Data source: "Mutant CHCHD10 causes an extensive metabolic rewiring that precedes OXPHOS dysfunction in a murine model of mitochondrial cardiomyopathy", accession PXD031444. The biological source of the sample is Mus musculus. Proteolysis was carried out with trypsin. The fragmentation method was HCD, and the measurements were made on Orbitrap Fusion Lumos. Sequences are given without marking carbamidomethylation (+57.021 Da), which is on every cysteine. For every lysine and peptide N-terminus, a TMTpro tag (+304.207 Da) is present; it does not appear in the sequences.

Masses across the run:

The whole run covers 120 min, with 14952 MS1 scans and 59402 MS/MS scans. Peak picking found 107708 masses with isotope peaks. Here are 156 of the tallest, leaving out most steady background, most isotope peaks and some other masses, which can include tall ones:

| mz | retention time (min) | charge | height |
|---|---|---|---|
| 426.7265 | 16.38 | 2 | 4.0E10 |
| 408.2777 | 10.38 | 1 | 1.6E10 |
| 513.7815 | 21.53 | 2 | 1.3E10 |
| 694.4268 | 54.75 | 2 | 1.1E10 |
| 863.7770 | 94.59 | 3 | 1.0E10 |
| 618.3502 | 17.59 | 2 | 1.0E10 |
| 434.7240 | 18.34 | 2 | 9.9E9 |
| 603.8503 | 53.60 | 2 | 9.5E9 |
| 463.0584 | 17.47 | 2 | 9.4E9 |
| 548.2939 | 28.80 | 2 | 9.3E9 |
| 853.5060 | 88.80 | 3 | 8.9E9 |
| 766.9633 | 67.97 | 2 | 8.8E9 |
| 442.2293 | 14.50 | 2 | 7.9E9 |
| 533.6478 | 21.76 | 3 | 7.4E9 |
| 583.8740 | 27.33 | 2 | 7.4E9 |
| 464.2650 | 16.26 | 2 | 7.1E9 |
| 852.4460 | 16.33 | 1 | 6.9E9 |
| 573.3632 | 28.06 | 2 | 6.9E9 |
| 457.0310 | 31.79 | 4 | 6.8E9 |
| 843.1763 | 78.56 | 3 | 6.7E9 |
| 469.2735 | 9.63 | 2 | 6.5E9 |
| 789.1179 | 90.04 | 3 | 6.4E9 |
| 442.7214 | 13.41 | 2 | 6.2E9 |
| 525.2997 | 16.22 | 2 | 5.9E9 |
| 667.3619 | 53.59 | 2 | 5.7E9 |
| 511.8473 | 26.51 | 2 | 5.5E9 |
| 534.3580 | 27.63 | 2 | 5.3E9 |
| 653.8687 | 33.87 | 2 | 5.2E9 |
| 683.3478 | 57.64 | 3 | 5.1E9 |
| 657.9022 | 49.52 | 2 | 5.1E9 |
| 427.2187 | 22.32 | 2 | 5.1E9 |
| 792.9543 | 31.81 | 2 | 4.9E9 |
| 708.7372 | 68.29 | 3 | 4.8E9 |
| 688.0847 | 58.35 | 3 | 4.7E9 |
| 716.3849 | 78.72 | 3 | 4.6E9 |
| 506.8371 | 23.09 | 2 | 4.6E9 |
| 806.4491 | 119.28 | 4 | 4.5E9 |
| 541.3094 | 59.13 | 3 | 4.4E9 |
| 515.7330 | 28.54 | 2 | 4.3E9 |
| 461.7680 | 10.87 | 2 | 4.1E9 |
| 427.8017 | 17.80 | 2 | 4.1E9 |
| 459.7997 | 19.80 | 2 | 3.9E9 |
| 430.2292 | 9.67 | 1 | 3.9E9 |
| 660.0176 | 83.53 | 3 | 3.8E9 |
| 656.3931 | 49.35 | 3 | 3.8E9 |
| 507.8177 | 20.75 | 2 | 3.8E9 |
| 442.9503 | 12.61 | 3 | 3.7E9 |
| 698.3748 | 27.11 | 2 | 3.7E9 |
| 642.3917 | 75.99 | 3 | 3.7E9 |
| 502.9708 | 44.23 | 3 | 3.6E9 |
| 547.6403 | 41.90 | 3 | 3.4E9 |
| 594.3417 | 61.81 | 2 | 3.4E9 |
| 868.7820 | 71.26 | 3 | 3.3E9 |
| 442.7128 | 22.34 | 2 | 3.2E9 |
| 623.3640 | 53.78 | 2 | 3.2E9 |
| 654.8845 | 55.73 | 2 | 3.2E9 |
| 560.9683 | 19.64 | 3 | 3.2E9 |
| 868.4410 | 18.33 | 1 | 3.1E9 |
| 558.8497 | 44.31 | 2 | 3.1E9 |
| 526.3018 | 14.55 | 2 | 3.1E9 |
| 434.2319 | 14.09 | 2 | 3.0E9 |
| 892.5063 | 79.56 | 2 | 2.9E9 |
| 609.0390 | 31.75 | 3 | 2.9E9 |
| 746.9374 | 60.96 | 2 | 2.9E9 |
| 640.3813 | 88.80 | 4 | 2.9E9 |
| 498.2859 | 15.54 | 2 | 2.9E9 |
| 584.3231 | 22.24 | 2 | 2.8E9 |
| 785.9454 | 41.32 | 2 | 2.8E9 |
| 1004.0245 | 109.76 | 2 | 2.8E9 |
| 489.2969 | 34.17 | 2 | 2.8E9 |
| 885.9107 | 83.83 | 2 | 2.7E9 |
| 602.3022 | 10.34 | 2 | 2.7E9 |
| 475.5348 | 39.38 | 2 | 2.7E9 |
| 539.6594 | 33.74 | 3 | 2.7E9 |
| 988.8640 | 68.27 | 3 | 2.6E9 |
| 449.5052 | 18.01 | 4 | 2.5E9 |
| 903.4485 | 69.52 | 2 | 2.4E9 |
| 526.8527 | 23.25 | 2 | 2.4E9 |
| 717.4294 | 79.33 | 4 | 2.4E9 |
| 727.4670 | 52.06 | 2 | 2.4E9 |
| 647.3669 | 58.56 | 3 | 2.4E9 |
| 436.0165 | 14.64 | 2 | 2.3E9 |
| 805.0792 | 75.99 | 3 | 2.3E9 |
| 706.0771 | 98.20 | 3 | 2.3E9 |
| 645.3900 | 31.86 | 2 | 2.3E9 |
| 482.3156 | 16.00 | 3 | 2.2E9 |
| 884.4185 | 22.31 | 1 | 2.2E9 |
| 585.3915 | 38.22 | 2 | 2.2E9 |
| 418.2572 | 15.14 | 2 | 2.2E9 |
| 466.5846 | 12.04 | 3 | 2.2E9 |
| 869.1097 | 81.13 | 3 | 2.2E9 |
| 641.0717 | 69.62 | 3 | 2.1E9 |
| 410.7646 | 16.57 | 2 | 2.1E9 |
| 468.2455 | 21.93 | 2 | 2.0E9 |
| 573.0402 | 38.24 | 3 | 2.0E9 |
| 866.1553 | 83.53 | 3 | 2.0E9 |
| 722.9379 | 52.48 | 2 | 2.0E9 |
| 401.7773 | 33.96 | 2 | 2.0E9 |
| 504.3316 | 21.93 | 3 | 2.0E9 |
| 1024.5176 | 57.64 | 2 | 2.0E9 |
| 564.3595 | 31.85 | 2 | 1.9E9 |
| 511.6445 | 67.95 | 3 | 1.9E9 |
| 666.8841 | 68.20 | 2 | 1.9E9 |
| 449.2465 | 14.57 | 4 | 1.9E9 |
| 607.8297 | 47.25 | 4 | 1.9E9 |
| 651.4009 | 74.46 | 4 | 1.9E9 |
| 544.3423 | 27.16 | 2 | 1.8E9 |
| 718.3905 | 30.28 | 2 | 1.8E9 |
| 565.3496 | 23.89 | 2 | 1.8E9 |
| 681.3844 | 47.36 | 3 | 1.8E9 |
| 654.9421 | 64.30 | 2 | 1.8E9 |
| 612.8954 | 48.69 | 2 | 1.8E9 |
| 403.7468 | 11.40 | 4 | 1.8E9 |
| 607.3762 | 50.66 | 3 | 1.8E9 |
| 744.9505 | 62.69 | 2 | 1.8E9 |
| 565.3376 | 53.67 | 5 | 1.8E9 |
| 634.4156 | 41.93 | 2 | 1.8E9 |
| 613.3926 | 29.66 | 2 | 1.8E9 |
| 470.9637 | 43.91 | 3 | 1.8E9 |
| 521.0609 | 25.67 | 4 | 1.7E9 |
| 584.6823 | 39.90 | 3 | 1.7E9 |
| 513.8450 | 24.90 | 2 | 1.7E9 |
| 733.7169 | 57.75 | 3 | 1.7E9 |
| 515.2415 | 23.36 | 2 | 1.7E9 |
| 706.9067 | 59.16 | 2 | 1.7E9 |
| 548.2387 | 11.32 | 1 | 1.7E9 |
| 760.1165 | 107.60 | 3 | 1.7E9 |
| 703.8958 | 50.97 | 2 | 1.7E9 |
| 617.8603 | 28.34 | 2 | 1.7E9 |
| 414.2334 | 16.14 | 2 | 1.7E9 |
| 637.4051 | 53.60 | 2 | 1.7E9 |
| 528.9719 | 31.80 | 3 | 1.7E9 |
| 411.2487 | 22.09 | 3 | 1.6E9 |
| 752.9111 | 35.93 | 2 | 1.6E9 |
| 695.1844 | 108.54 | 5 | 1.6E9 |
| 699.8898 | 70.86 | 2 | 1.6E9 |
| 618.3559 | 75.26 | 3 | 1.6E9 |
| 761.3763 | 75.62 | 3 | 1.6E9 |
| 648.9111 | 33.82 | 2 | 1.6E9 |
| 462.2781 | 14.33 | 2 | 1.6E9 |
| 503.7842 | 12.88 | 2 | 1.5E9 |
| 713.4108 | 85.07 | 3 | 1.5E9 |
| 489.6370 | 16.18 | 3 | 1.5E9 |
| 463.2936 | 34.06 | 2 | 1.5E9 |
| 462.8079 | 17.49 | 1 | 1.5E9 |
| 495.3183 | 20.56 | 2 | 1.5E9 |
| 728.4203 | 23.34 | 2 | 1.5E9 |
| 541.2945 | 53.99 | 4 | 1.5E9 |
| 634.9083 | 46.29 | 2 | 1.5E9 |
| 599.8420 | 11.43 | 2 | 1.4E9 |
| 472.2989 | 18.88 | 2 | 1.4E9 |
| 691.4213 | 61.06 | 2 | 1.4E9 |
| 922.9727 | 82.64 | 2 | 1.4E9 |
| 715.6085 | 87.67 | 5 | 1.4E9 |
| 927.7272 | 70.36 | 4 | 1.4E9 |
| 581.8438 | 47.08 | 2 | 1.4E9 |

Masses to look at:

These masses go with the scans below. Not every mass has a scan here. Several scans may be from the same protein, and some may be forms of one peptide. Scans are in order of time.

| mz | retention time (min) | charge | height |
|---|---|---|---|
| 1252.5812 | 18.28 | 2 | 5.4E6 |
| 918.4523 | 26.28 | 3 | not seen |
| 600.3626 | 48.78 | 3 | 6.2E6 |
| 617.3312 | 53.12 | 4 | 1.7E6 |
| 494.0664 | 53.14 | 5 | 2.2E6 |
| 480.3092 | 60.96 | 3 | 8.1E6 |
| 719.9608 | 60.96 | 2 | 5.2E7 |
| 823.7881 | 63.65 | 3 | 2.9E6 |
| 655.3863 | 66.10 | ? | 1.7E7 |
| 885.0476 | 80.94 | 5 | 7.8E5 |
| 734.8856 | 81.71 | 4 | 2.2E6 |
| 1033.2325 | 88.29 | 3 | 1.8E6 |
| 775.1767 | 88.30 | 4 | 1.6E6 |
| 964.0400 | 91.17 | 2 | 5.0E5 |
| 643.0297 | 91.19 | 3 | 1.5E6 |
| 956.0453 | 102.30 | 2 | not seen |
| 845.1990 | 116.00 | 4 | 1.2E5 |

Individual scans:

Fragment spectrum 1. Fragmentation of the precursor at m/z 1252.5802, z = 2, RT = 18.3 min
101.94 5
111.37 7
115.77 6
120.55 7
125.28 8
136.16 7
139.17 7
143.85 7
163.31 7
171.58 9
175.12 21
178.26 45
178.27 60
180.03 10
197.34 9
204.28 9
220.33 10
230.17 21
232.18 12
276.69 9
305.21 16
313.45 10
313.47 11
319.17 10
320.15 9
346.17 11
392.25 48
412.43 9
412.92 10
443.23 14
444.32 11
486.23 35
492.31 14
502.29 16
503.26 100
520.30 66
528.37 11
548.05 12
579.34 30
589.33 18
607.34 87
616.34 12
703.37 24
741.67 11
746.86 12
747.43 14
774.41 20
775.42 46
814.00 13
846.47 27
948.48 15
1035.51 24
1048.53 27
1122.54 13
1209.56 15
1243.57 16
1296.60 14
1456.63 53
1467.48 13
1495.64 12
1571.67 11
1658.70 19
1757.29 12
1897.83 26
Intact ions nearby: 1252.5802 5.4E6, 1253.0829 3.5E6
Proposed peptides:
1. SQSPAASDCSSSSSSASLPSSGR	99%
From: BAG family molecular chaperone regulator 3 (Bag3, Q9JLV1)
Fragment annotation:
- y1, 175.12
- y3, 319.17
- y5, 503.26
- y6, 616.34
- y7, 703.37
- y8, 774.41
- y10, 948.48
- y11, 1035.51
- y12, 1122.54
- y13, 1209.56
- y14, 1296.60
- y15, 1456.63
- y16, 1571.67
- y17, 1658.70
- y20, 1897.83
- b1, 392.25
- b2, 520.30
- b3, 607.34
- b5, 775.42
- b6, 846.47
- b8, 1048.53
- y5-NH3, 486.23
- b2-H2O, 502.29
- b3-H2O, 589.33
- a2, 492.31
- a3, 579.34
- a5, 747.43
- precursor-H2O^2+, 1243.57
- tag ion, 305.21

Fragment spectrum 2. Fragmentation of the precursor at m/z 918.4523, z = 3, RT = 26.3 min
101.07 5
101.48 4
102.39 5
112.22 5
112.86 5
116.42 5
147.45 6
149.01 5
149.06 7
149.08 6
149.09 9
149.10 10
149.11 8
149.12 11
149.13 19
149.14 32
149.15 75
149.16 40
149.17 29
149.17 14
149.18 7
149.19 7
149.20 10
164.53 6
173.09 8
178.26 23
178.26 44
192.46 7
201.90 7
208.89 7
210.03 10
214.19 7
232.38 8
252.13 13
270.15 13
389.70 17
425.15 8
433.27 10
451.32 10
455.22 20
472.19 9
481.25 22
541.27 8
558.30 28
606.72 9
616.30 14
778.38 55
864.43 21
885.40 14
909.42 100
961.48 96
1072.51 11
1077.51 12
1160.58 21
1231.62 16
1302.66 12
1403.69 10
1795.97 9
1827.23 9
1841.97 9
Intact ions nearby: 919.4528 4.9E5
Proposed peptides:
1. QCGQMPATATTAAAQPPTAHGPER	90%
From: BAG family molecular chaperone regulator 3 (Bag3, Q9JLV1)
Fragment annotation:
- y8, 864.43
- y9, 961.48
- y9^2+, 481.25
- y11, 1160.58
- y12, 1231.62
- y13, 1302.66
- y14, 1403.69
- b1, 433.27
- b4, 778.38
- b5, 909.42
- b7, 1077.51
- y10-NH3, 1072.51
- internal PAT-H2O, 252.13
- internal PAT, 270.15
- imm(Q), 101.07

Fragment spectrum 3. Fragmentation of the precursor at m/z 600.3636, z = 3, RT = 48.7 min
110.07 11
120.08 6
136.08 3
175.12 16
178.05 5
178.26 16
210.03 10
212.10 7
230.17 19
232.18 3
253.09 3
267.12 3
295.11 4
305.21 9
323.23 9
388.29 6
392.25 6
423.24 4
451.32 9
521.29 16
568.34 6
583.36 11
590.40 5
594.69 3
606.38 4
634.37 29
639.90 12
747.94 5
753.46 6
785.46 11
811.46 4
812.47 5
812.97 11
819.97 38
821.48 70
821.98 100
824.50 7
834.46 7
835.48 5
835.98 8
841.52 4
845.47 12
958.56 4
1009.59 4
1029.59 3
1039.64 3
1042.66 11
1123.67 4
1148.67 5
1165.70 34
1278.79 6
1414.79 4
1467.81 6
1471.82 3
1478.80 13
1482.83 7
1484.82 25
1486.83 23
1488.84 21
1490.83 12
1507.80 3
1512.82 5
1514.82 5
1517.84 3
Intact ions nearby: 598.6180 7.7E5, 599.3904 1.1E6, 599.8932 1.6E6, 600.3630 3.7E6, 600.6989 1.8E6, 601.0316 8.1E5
Proposed peptides:
1. SELPNLAYKR	99%
From: Palmitoyl-protein thioesterase ABHD10, mitochondrial (Abhd10, Q6PE15)
Fragment annotation:
- y1, 175.12
- y4, 841.52
- y7, 1165.70
- y7^2+, 583.36
- y8, 1278.79
- y8^2+, 639.90
- b1, 392.25
- b2, 521.29
- b3, 634.37
- b5, 845.47
- b6, 958.56
- b7, 1029.59
- y2-NH3, 590.40
- y3-NH3, 753.46
- y4-NH3, 824.50
- y7-NH3, 1148.67
- a3, 606.38
- precursor-NH3^3+, 594.69
- imm(Y), 136.08
- tag ion, 305.21

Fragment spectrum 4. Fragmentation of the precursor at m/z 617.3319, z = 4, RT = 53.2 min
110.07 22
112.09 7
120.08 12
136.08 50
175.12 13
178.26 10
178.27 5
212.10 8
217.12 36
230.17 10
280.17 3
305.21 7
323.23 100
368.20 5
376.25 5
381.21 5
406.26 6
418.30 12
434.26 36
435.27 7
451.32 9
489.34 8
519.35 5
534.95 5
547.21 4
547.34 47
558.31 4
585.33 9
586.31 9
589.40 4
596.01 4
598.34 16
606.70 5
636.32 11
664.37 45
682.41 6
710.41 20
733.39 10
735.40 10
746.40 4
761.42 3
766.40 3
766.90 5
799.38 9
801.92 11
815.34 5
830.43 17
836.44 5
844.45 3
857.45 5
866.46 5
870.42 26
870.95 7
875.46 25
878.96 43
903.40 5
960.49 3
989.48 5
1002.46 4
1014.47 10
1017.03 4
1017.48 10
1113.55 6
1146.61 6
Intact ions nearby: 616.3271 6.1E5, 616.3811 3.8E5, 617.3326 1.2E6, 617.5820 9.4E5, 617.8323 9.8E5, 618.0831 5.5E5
Proposed peptides:
1. ELYPGHYRPNVTHYFLR	99%
From: NAD-dependent protein deacetylase sirtuin-3 (Sirt3, Q8R104)
Fragment annotation:
- y1, 175.12
- y3, 435.27
- y4, 598.34
- y5, 735.40
- y5^2+, 368.20
- y6, 836.44
- y9, 1146.61
- y11^2+, 733.39
- y12^2+, 801.92
- y12^3+, 534.95
- y13^2+, 830.43
- y14^2+, 878.96
- y14^3+, 586.31
- y15^2+, 960.49
- y16^2+, 1017.03
- b1, 434.26
- b2, 547.34
- b3, 710.41
- b10^2+, 766.40
- b12^2+, 866.46
- b12-H2O^2+, 857.45
- a1, 406.26
- a2, 519.35
- a3, 682.41
- internal PN, 212.10
- imm(H), 110.07
- imm(R-NH3), 112.09
- imm(F), 120.08
- imm(Y), 136.08
- tag ion, 305.21
- b10^2+ M+1, 766.90

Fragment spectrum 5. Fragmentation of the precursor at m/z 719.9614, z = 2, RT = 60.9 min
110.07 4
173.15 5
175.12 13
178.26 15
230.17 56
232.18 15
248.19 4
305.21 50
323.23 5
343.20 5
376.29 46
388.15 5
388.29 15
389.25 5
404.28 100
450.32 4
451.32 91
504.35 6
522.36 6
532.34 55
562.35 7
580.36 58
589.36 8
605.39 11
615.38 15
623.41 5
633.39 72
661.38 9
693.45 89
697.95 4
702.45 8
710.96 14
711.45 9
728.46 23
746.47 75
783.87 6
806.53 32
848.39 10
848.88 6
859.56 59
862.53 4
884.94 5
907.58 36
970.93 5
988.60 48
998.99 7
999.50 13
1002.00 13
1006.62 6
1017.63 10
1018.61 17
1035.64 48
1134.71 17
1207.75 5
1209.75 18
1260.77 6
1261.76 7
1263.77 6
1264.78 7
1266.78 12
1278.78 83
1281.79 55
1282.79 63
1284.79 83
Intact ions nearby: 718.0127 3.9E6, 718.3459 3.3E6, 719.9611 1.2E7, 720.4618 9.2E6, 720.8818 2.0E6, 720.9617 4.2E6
Proposed peptides:
1. VQTILEK	99%
From: BAG family molecular chaperone regulator 3 (Bag3, Q9JLV1)
Fragment annotation:
- y1, 451.32
- y2, 580.36
- y3, 693.45
- y4, 806.53
- y5, 907.58
- y6, 1035.64
- b1, 404.28
- b2, 532.34
- b3, 633.39
- b4, 746.47
- b5, 859.56
- b6, 988.60
- y2-H2O, 562.35
- y6-H2O, 1017.63
- y6-NH3, 1018.61
- b3-H2O, 615.38
- b4-H2O, 728.46
- a1, 376.29
- a2, 504.35
- a3, 605.39
- precursor-H2O^2+, 710.96
- precursor-NH3^2+, 711.45
- internal QTI, 343.20
- tag ion, 305.21

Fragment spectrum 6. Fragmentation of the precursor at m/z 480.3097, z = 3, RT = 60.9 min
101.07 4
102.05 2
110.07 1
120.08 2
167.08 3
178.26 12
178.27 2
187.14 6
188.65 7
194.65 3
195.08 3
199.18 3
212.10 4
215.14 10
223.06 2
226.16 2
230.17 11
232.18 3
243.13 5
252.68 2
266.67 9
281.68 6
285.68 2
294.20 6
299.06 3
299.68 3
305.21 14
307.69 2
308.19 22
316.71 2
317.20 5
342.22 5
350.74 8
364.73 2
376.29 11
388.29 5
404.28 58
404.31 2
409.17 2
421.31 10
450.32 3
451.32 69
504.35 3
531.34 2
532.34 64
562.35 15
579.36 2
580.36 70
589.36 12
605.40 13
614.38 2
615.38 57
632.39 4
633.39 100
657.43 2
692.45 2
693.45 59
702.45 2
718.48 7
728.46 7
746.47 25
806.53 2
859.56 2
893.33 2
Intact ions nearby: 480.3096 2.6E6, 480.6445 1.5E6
Same neutral mass as scan 5, in a different charge state and at about the same time. Recurring here: that scan's b2, b3, b4, b5, y1, y2, y3 and y4.
Proposed peptides:
1. VQTILEK	99%
From: BAG family molecular chaperone regulator 3 (Bag3, Q9JLV1)
Fragment annotation:
- y1, 451.32
- y1^2+, 226.16
- y2, 580.36
- y3, 693.45
- y4, 806.53
- b1, 404.28
- b2, 532.34
- b3, 633.39
- b4, 746.47
- b5, 859.56
- y2-H2O, 562.35
- y2-H2O^2+, 281.68
- b3-H2O, 615.38
- b4-H2O, 728.46
- a1, 376.29
- a2, 504.35
- a3, 605.40
- a4, 718.48
- internal TI-CO, 187.14
- internal TI, 215.14
- internal LE, 243.13
- imm(Q), 101.07
- imm(E), 102.05
- tag ion, 305.21

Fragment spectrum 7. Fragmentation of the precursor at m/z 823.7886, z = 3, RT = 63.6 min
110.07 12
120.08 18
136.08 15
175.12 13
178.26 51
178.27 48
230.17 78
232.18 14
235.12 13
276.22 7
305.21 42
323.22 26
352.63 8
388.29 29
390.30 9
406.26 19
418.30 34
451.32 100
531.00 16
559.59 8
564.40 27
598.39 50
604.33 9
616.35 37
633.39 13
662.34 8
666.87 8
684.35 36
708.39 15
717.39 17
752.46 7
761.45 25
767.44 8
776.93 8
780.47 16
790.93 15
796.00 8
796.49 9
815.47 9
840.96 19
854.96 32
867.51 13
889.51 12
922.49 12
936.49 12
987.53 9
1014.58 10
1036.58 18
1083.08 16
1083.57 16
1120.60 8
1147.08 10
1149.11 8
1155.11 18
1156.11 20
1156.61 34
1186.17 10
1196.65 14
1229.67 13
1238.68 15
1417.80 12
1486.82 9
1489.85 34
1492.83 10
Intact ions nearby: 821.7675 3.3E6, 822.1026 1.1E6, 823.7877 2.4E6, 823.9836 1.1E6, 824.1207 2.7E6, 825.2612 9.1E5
Proposed peptides:
1. TYDKDTTFQYFK	99%
From: Calcipressin-1 (Rcan1, Q9JHG6)
Fragment annotation:
- y1, 451.32
- y2, 598.39
- y3, 761.45
- y4, 889.51
- y5, 1036.58
- y7, 1238.68
- b1, 406.26
- b3, 684.35
- b5^2+, 616.35
- b6^2+, 666.87
- b7^2+, 717.39
- b8^2+, 790.93
- b9^2+, 854.96
- b10^2+, 936.49
- y6-NH3, 1120.60
- b7-H2O^2+, 708.39
- imm(F), 120.08
- imm(Y), 136.08
- tag ion, 305.21
Further peaks fit a co-eluting peptide: ITNFSTDIK (2+), giving y2 564.40, b3 633.39, y6 1014.58, b7 1083.57, b8 1196.65, y8 1229.67

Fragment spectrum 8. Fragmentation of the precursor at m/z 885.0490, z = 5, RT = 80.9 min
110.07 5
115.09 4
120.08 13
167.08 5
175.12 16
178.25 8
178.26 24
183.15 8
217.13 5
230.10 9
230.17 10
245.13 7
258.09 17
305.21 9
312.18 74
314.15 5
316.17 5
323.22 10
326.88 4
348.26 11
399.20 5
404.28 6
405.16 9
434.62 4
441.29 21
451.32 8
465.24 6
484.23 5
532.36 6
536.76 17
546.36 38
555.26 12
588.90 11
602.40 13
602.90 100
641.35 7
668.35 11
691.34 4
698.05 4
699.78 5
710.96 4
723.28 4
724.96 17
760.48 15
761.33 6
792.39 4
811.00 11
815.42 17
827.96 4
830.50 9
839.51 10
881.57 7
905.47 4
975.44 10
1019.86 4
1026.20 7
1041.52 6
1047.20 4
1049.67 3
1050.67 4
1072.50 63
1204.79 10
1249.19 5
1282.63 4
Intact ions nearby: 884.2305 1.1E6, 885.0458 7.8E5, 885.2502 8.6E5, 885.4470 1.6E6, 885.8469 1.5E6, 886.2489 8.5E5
Proposed peptides:
1. SGKPLLPFATGPPTECM[+15.9949]RDENESPIPCFLAGDHR	90%
From: Peroxidasin homolog (Pxdn, Q3UQ28)
Fragment annotation:
- y1, 175.12
- y2, 312.18
- y4, 484.23
- y5, 555.26
- y6, 668.35
- y7, 815.42
- y8, 975.44
- y9, 1072.50
- y9^2+, 536.76
- y11, 1282.63
- b3, 881.57
- b3^2+, 441.29
- b5^2+, 546.36
- b6, 1204.79
- b6^2+, 602.90
- b8^2+, 724.96
- b9^2+, 760.48
- b10^2+, 811.00
- b11^2+, 839.51
- b23^3+, 1047.20
- b11-H2O^2+, 830.50
- internal PF-CO, 217.13
- internal PC-CO, 230.10
- internal PF, 245.13
- internal PC, 258.09
- internal PFA, 316.17
- internal PCF, 405.16
- imm(H), 110.07
- imm(F), 120.08
- tag ion, 305.21

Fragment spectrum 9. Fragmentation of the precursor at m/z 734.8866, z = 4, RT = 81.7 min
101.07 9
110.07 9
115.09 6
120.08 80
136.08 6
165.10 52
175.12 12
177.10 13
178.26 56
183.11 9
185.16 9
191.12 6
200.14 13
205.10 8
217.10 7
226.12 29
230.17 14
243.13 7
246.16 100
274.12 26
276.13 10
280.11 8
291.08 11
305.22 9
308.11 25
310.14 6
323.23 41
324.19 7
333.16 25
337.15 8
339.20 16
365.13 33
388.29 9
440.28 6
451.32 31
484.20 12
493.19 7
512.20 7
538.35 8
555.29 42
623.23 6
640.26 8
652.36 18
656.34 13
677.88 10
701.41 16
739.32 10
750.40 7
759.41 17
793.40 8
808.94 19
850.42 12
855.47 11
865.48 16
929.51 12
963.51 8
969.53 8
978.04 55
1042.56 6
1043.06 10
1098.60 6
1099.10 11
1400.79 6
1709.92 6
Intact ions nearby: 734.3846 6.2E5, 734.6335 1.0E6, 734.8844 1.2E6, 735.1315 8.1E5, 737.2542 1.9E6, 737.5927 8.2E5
Proposed peptides:
1. FCGFQVLEPQLVYSIGHTPPDAR isolated at M+1	80%
2. another sequence or form	20%
From: NAD(P)H dehydrogenase [quinone] 1 (Nqo1, Q64669), if the peptide is right
Fragment annotation:
- y1, 175.12
- y2, 246.16
- y5, 555.29
- y6, 656.34
- y7, 793.40
- y8, 850.42
- internal PPD, 310.14
- internal GFQ, 333.16
- internal PQL, 339.20
- internal CGF, 365.13
- internal CGFQ, 493.19
- imm(Q), 101.07
- imm(H), 110.07
- imm(F), 120.08
- imm(Y), 136.08
- tag ion, 305.22

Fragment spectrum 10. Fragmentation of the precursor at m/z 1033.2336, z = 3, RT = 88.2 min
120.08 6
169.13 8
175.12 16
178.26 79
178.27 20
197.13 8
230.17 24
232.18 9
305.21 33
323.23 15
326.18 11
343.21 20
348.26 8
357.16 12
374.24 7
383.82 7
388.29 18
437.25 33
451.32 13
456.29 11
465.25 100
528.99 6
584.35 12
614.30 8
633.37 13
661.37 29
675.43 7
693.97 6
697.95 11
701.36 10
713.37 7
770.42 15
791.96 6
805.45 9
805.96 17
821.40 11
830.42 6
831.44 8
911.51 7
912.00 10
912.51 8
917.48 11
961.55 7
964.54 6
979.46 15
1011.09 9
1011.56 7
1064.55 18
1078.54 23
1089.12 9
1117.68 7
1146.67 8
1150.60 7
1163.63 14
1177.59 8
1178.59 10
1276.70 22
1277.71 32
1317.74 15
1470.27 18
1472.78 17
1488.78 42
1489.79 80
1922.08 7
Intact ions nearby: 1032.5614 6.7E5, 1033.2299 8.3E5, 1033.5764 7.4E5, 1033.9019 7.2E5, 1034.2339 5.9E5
Proposed peptides:
1. CPVCTGVVKPDIVFFGEQLPAR	99%
From: NAD-dependent protein deacetylase sirtuin-3 (Sirt3, Q8R104)
Fragment annotation:
- y1, 175.12
- y3, 343.21
- y4, 456.29
- y5, 584.35
- y7, 770.42
- y8, 917.48
- y9, 1064.55
- y10, 1163.63
- y11, 1276.70
- y13, 1488.78
- b1, 465.25
- b3, 661.37
- b4, 821.40
- b6, 979.46
- b7, 1078.54
- b8, 1177.59
- b9^2+, 805.45
- y3-NH3, 326.18
- a1, 437.25
- a3, 633.37
- internal PV-CO, 169.13
- internal PV, 197.13
- internal PVC, 357.16
- internal PVCTGV, 614.30
- imm(F), 120.08
- tag ion, 305.21
- b9^2+ M+1, 805.96
- b8 M+1, 1178.59
- y11 M+1, 1277.71

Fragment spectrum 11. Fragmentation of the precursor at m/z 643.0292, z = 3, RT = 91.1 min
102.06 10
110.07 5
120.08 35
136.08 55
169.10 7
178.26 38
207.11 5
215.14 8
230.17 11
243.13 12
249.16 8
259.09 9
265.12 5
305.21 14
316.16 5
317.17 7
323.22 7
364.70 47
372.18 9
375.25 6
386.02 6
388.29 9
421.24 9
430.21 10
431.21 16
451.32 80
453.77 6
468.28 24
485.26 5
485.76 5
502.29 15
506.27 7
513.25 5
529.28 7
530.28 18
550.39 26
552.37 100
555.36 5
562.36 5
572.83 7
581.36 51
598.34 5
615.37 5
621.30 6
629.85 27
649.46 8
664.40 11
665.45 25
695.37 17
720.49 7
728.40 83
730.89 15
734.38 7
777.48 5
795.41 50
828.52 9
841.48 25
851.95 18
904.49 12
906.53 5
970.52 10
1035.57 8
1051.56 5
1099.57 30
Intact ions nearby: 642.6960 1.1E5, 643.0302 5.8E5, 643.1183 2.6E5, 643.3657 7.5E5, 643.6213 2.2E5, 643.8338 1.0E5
Proposed peptides:
1. YLM[+15.9949]IEEYLTK	99%
From: BAG family molecular chaperone regulator 3 (Bag3, Q9JLV1)
Fragment annotation:
- y1, 451.32
- y2, 552.37
- y3, 665.45
- y4, 828.52
- b1, 468.28
- b2, 581.36
- b3, 728.40
- b4, 841.48
- b5, 970.52
- b6, 1099.57
- b3-CH4SO, 664.40
- b4-CH4SO, 777.48
- b5-CH4SO, 906.53
- b6-CH4SO, 1035.57
- internal LT, 215.14
- internal IE, 243.13
- internal EE, 259.09
- internal IEE, 372.18
- imm(E), 102.06
- imm(Y), 136.08
- tag ion, 305.21

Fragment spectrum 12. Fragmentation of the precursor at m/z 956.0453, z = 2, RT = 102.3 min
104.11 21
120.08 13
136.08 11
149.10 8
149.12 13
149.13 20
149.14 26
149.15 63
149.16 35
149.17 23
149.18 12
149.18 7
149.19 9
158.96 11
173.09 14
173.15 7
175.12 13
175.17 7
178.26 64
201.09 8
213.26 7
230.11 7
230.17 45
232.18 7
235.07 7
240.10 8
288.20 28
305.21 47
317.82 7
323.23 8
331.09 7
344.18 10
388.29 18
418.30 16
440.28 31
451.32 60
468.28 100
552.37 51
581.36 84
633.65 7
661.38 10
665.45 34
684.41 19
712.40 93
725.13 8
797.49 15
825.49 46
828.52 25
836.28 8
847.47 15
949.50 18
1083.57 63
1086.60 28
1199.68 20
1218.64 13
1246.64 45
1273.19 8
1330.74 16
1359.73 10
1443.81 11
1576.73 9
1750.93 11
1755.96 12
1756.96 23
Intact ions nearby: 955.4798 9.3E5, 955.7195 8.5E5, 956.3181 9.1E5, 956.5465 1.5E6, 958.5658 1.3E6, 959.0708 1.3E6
Relative to scan 11, the neutral mass is about 15.99 Da lighter. Shared peaks include that scan's b1, b2, y1, y2, y3 and y4. Moved by the same mass: scan 11's b3 to 712.40, b4 to 825.49, b6 to 1083.57.
Proposed peptides:
1. YLMIEEYLTK	99%
From: BAG family molecular chaperone regulator 3 (Bag3, Q9JLV1)
Fragment annotation:
- y1, 451.32
- y2, 552.37
- y3, 665.45
- y4, 828.52
- y6, 1086.60
- y7, 1199.68
- y8, 1330.74
- y9, 1443.81
- b1, 468.28
- b2, 581.36
- b3, 712.40
- b4, 825.49
- b6, 1083.57
- b7, 1246.64
- b8, 1359.73
- a1, 440.28
- a3, 684.41
- a4, 797.49
- a7, 1218.64
- imm(Y), 136.08
- tag ion, 305.21

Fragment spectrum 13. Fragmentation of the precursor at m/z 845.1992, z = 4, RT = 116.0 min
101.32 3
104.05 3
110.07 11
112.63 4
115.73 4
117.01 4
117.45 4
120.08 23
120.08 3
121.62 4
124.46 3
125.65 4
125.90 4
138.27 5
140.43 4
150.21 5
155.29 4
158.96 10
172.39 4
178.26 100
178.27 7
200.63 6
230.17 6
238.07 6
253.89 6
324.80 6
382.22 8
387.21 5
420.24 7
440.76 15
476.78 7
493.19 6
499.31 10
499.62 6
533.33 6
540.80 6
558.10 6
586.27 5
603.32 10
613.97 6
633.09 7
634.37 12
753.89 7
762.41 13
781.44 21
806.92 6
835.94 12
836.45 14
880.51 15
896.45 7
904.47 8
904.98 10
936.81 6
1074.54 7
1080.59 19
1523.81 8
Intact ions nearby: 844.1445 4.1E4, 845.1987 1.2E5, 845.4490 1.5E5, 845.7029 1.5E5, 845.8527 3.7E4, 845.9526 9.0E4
Proposed peptides:
1. DITFVAEFLTEHFNEAPDLYNRK	90%
From: Anaphase-promoting complex subunit 4 (Anapc4, Q91W96)
Fragment annotation:
- y5^2+, 499.31
- y10, 1523.81
- y10^2+, 762.41
- y11^2+, 835.94
- y12^2+, 904.47
- y12^3+, 603.32
- b1, 420.24
- b2, 533.33
- b3, 634.37
- b4, 781.44
- b5, 880.51
- b7, 1080.59
- y10-NH3^2+, 753.89
- imm(H), 110.07
- imm(F), 120.08
- y11^2+ M+1, 836.45
- y12^2+ M+1, 904.98

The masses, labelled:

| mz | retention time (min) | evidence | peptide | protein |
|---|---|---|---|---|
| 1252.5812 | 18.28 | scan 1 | SQSPAASDCSSSSSSASLPSSGR | Bag3 |
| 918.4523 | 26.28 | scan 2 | QCGQMPATATTAAAQPPTAHGPER | Bag3 |
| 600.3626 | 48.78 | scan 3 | SELPNLAYKR | Abhd10 |
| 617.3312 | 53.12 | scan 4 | ELYPGHYRPNVTHYFLR | Sirt3 |
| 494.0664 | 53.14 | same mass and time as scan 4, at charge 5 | ELYPGHYRPNVTHYFLR | Sirt3 |
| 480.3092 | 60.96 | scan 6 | VQTILEK | Bag3 |
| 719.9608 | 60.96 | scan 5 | VQTILEK | Bag3 |
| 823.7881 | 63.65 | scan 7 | TYDKDTTFQYFK | Rcan1 |
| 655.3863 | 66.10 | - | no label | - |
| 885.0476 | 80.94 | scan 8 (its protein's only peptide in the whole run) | SGKPLLPFATGPPTECM[+15.9949]RDENESPIPCFLAGDHR | Pxdn (rests on one peptide) |
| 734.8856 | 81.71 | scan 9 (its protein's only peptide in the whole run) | FCGFQVLEPQLVYSIGHTPPDAR isolated at M+1 (uncertain) | Nqo1, if the peptide is right (rests on one peptide) |
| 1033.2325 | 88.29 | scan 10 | CPVCTGVVKPDIVFFGEQLPAR | Sirt3 |
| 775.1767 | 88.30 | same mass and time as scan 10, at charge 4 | CPVCTGVVKPDIVFFGEQLPAR | Sirt3 |
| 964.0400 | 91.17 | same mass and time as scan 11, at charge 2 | YLM[+15.9949]IEEYLTK | Bag3 |
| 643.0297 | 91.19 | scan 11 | YLM[+15.9949]IEEYLTK | Bag3 |
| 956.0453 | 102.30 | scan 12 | YLMIEEYLTK | Bag3 |
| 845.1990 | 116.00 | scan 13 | DITFVAEFLTEHFNEAPDLYNRK | Anapc4 |

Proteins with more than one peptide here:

- Scans 1, 2, 5, 6, 11 and 12: 4 peptides of BAG family molecular chaperone regulator 3 (Bag3, Q9JLV1). These scans cover residues 153-199, 456-465 and 492-498 of its 577 residues.
- Scans 4 and 10: 2 peptides of NAD-dependent protein deacetylase sirtuin-3 (Sirt3, Q8R104). These scans cover residues 133-149 and 215-236 of its 334 residues.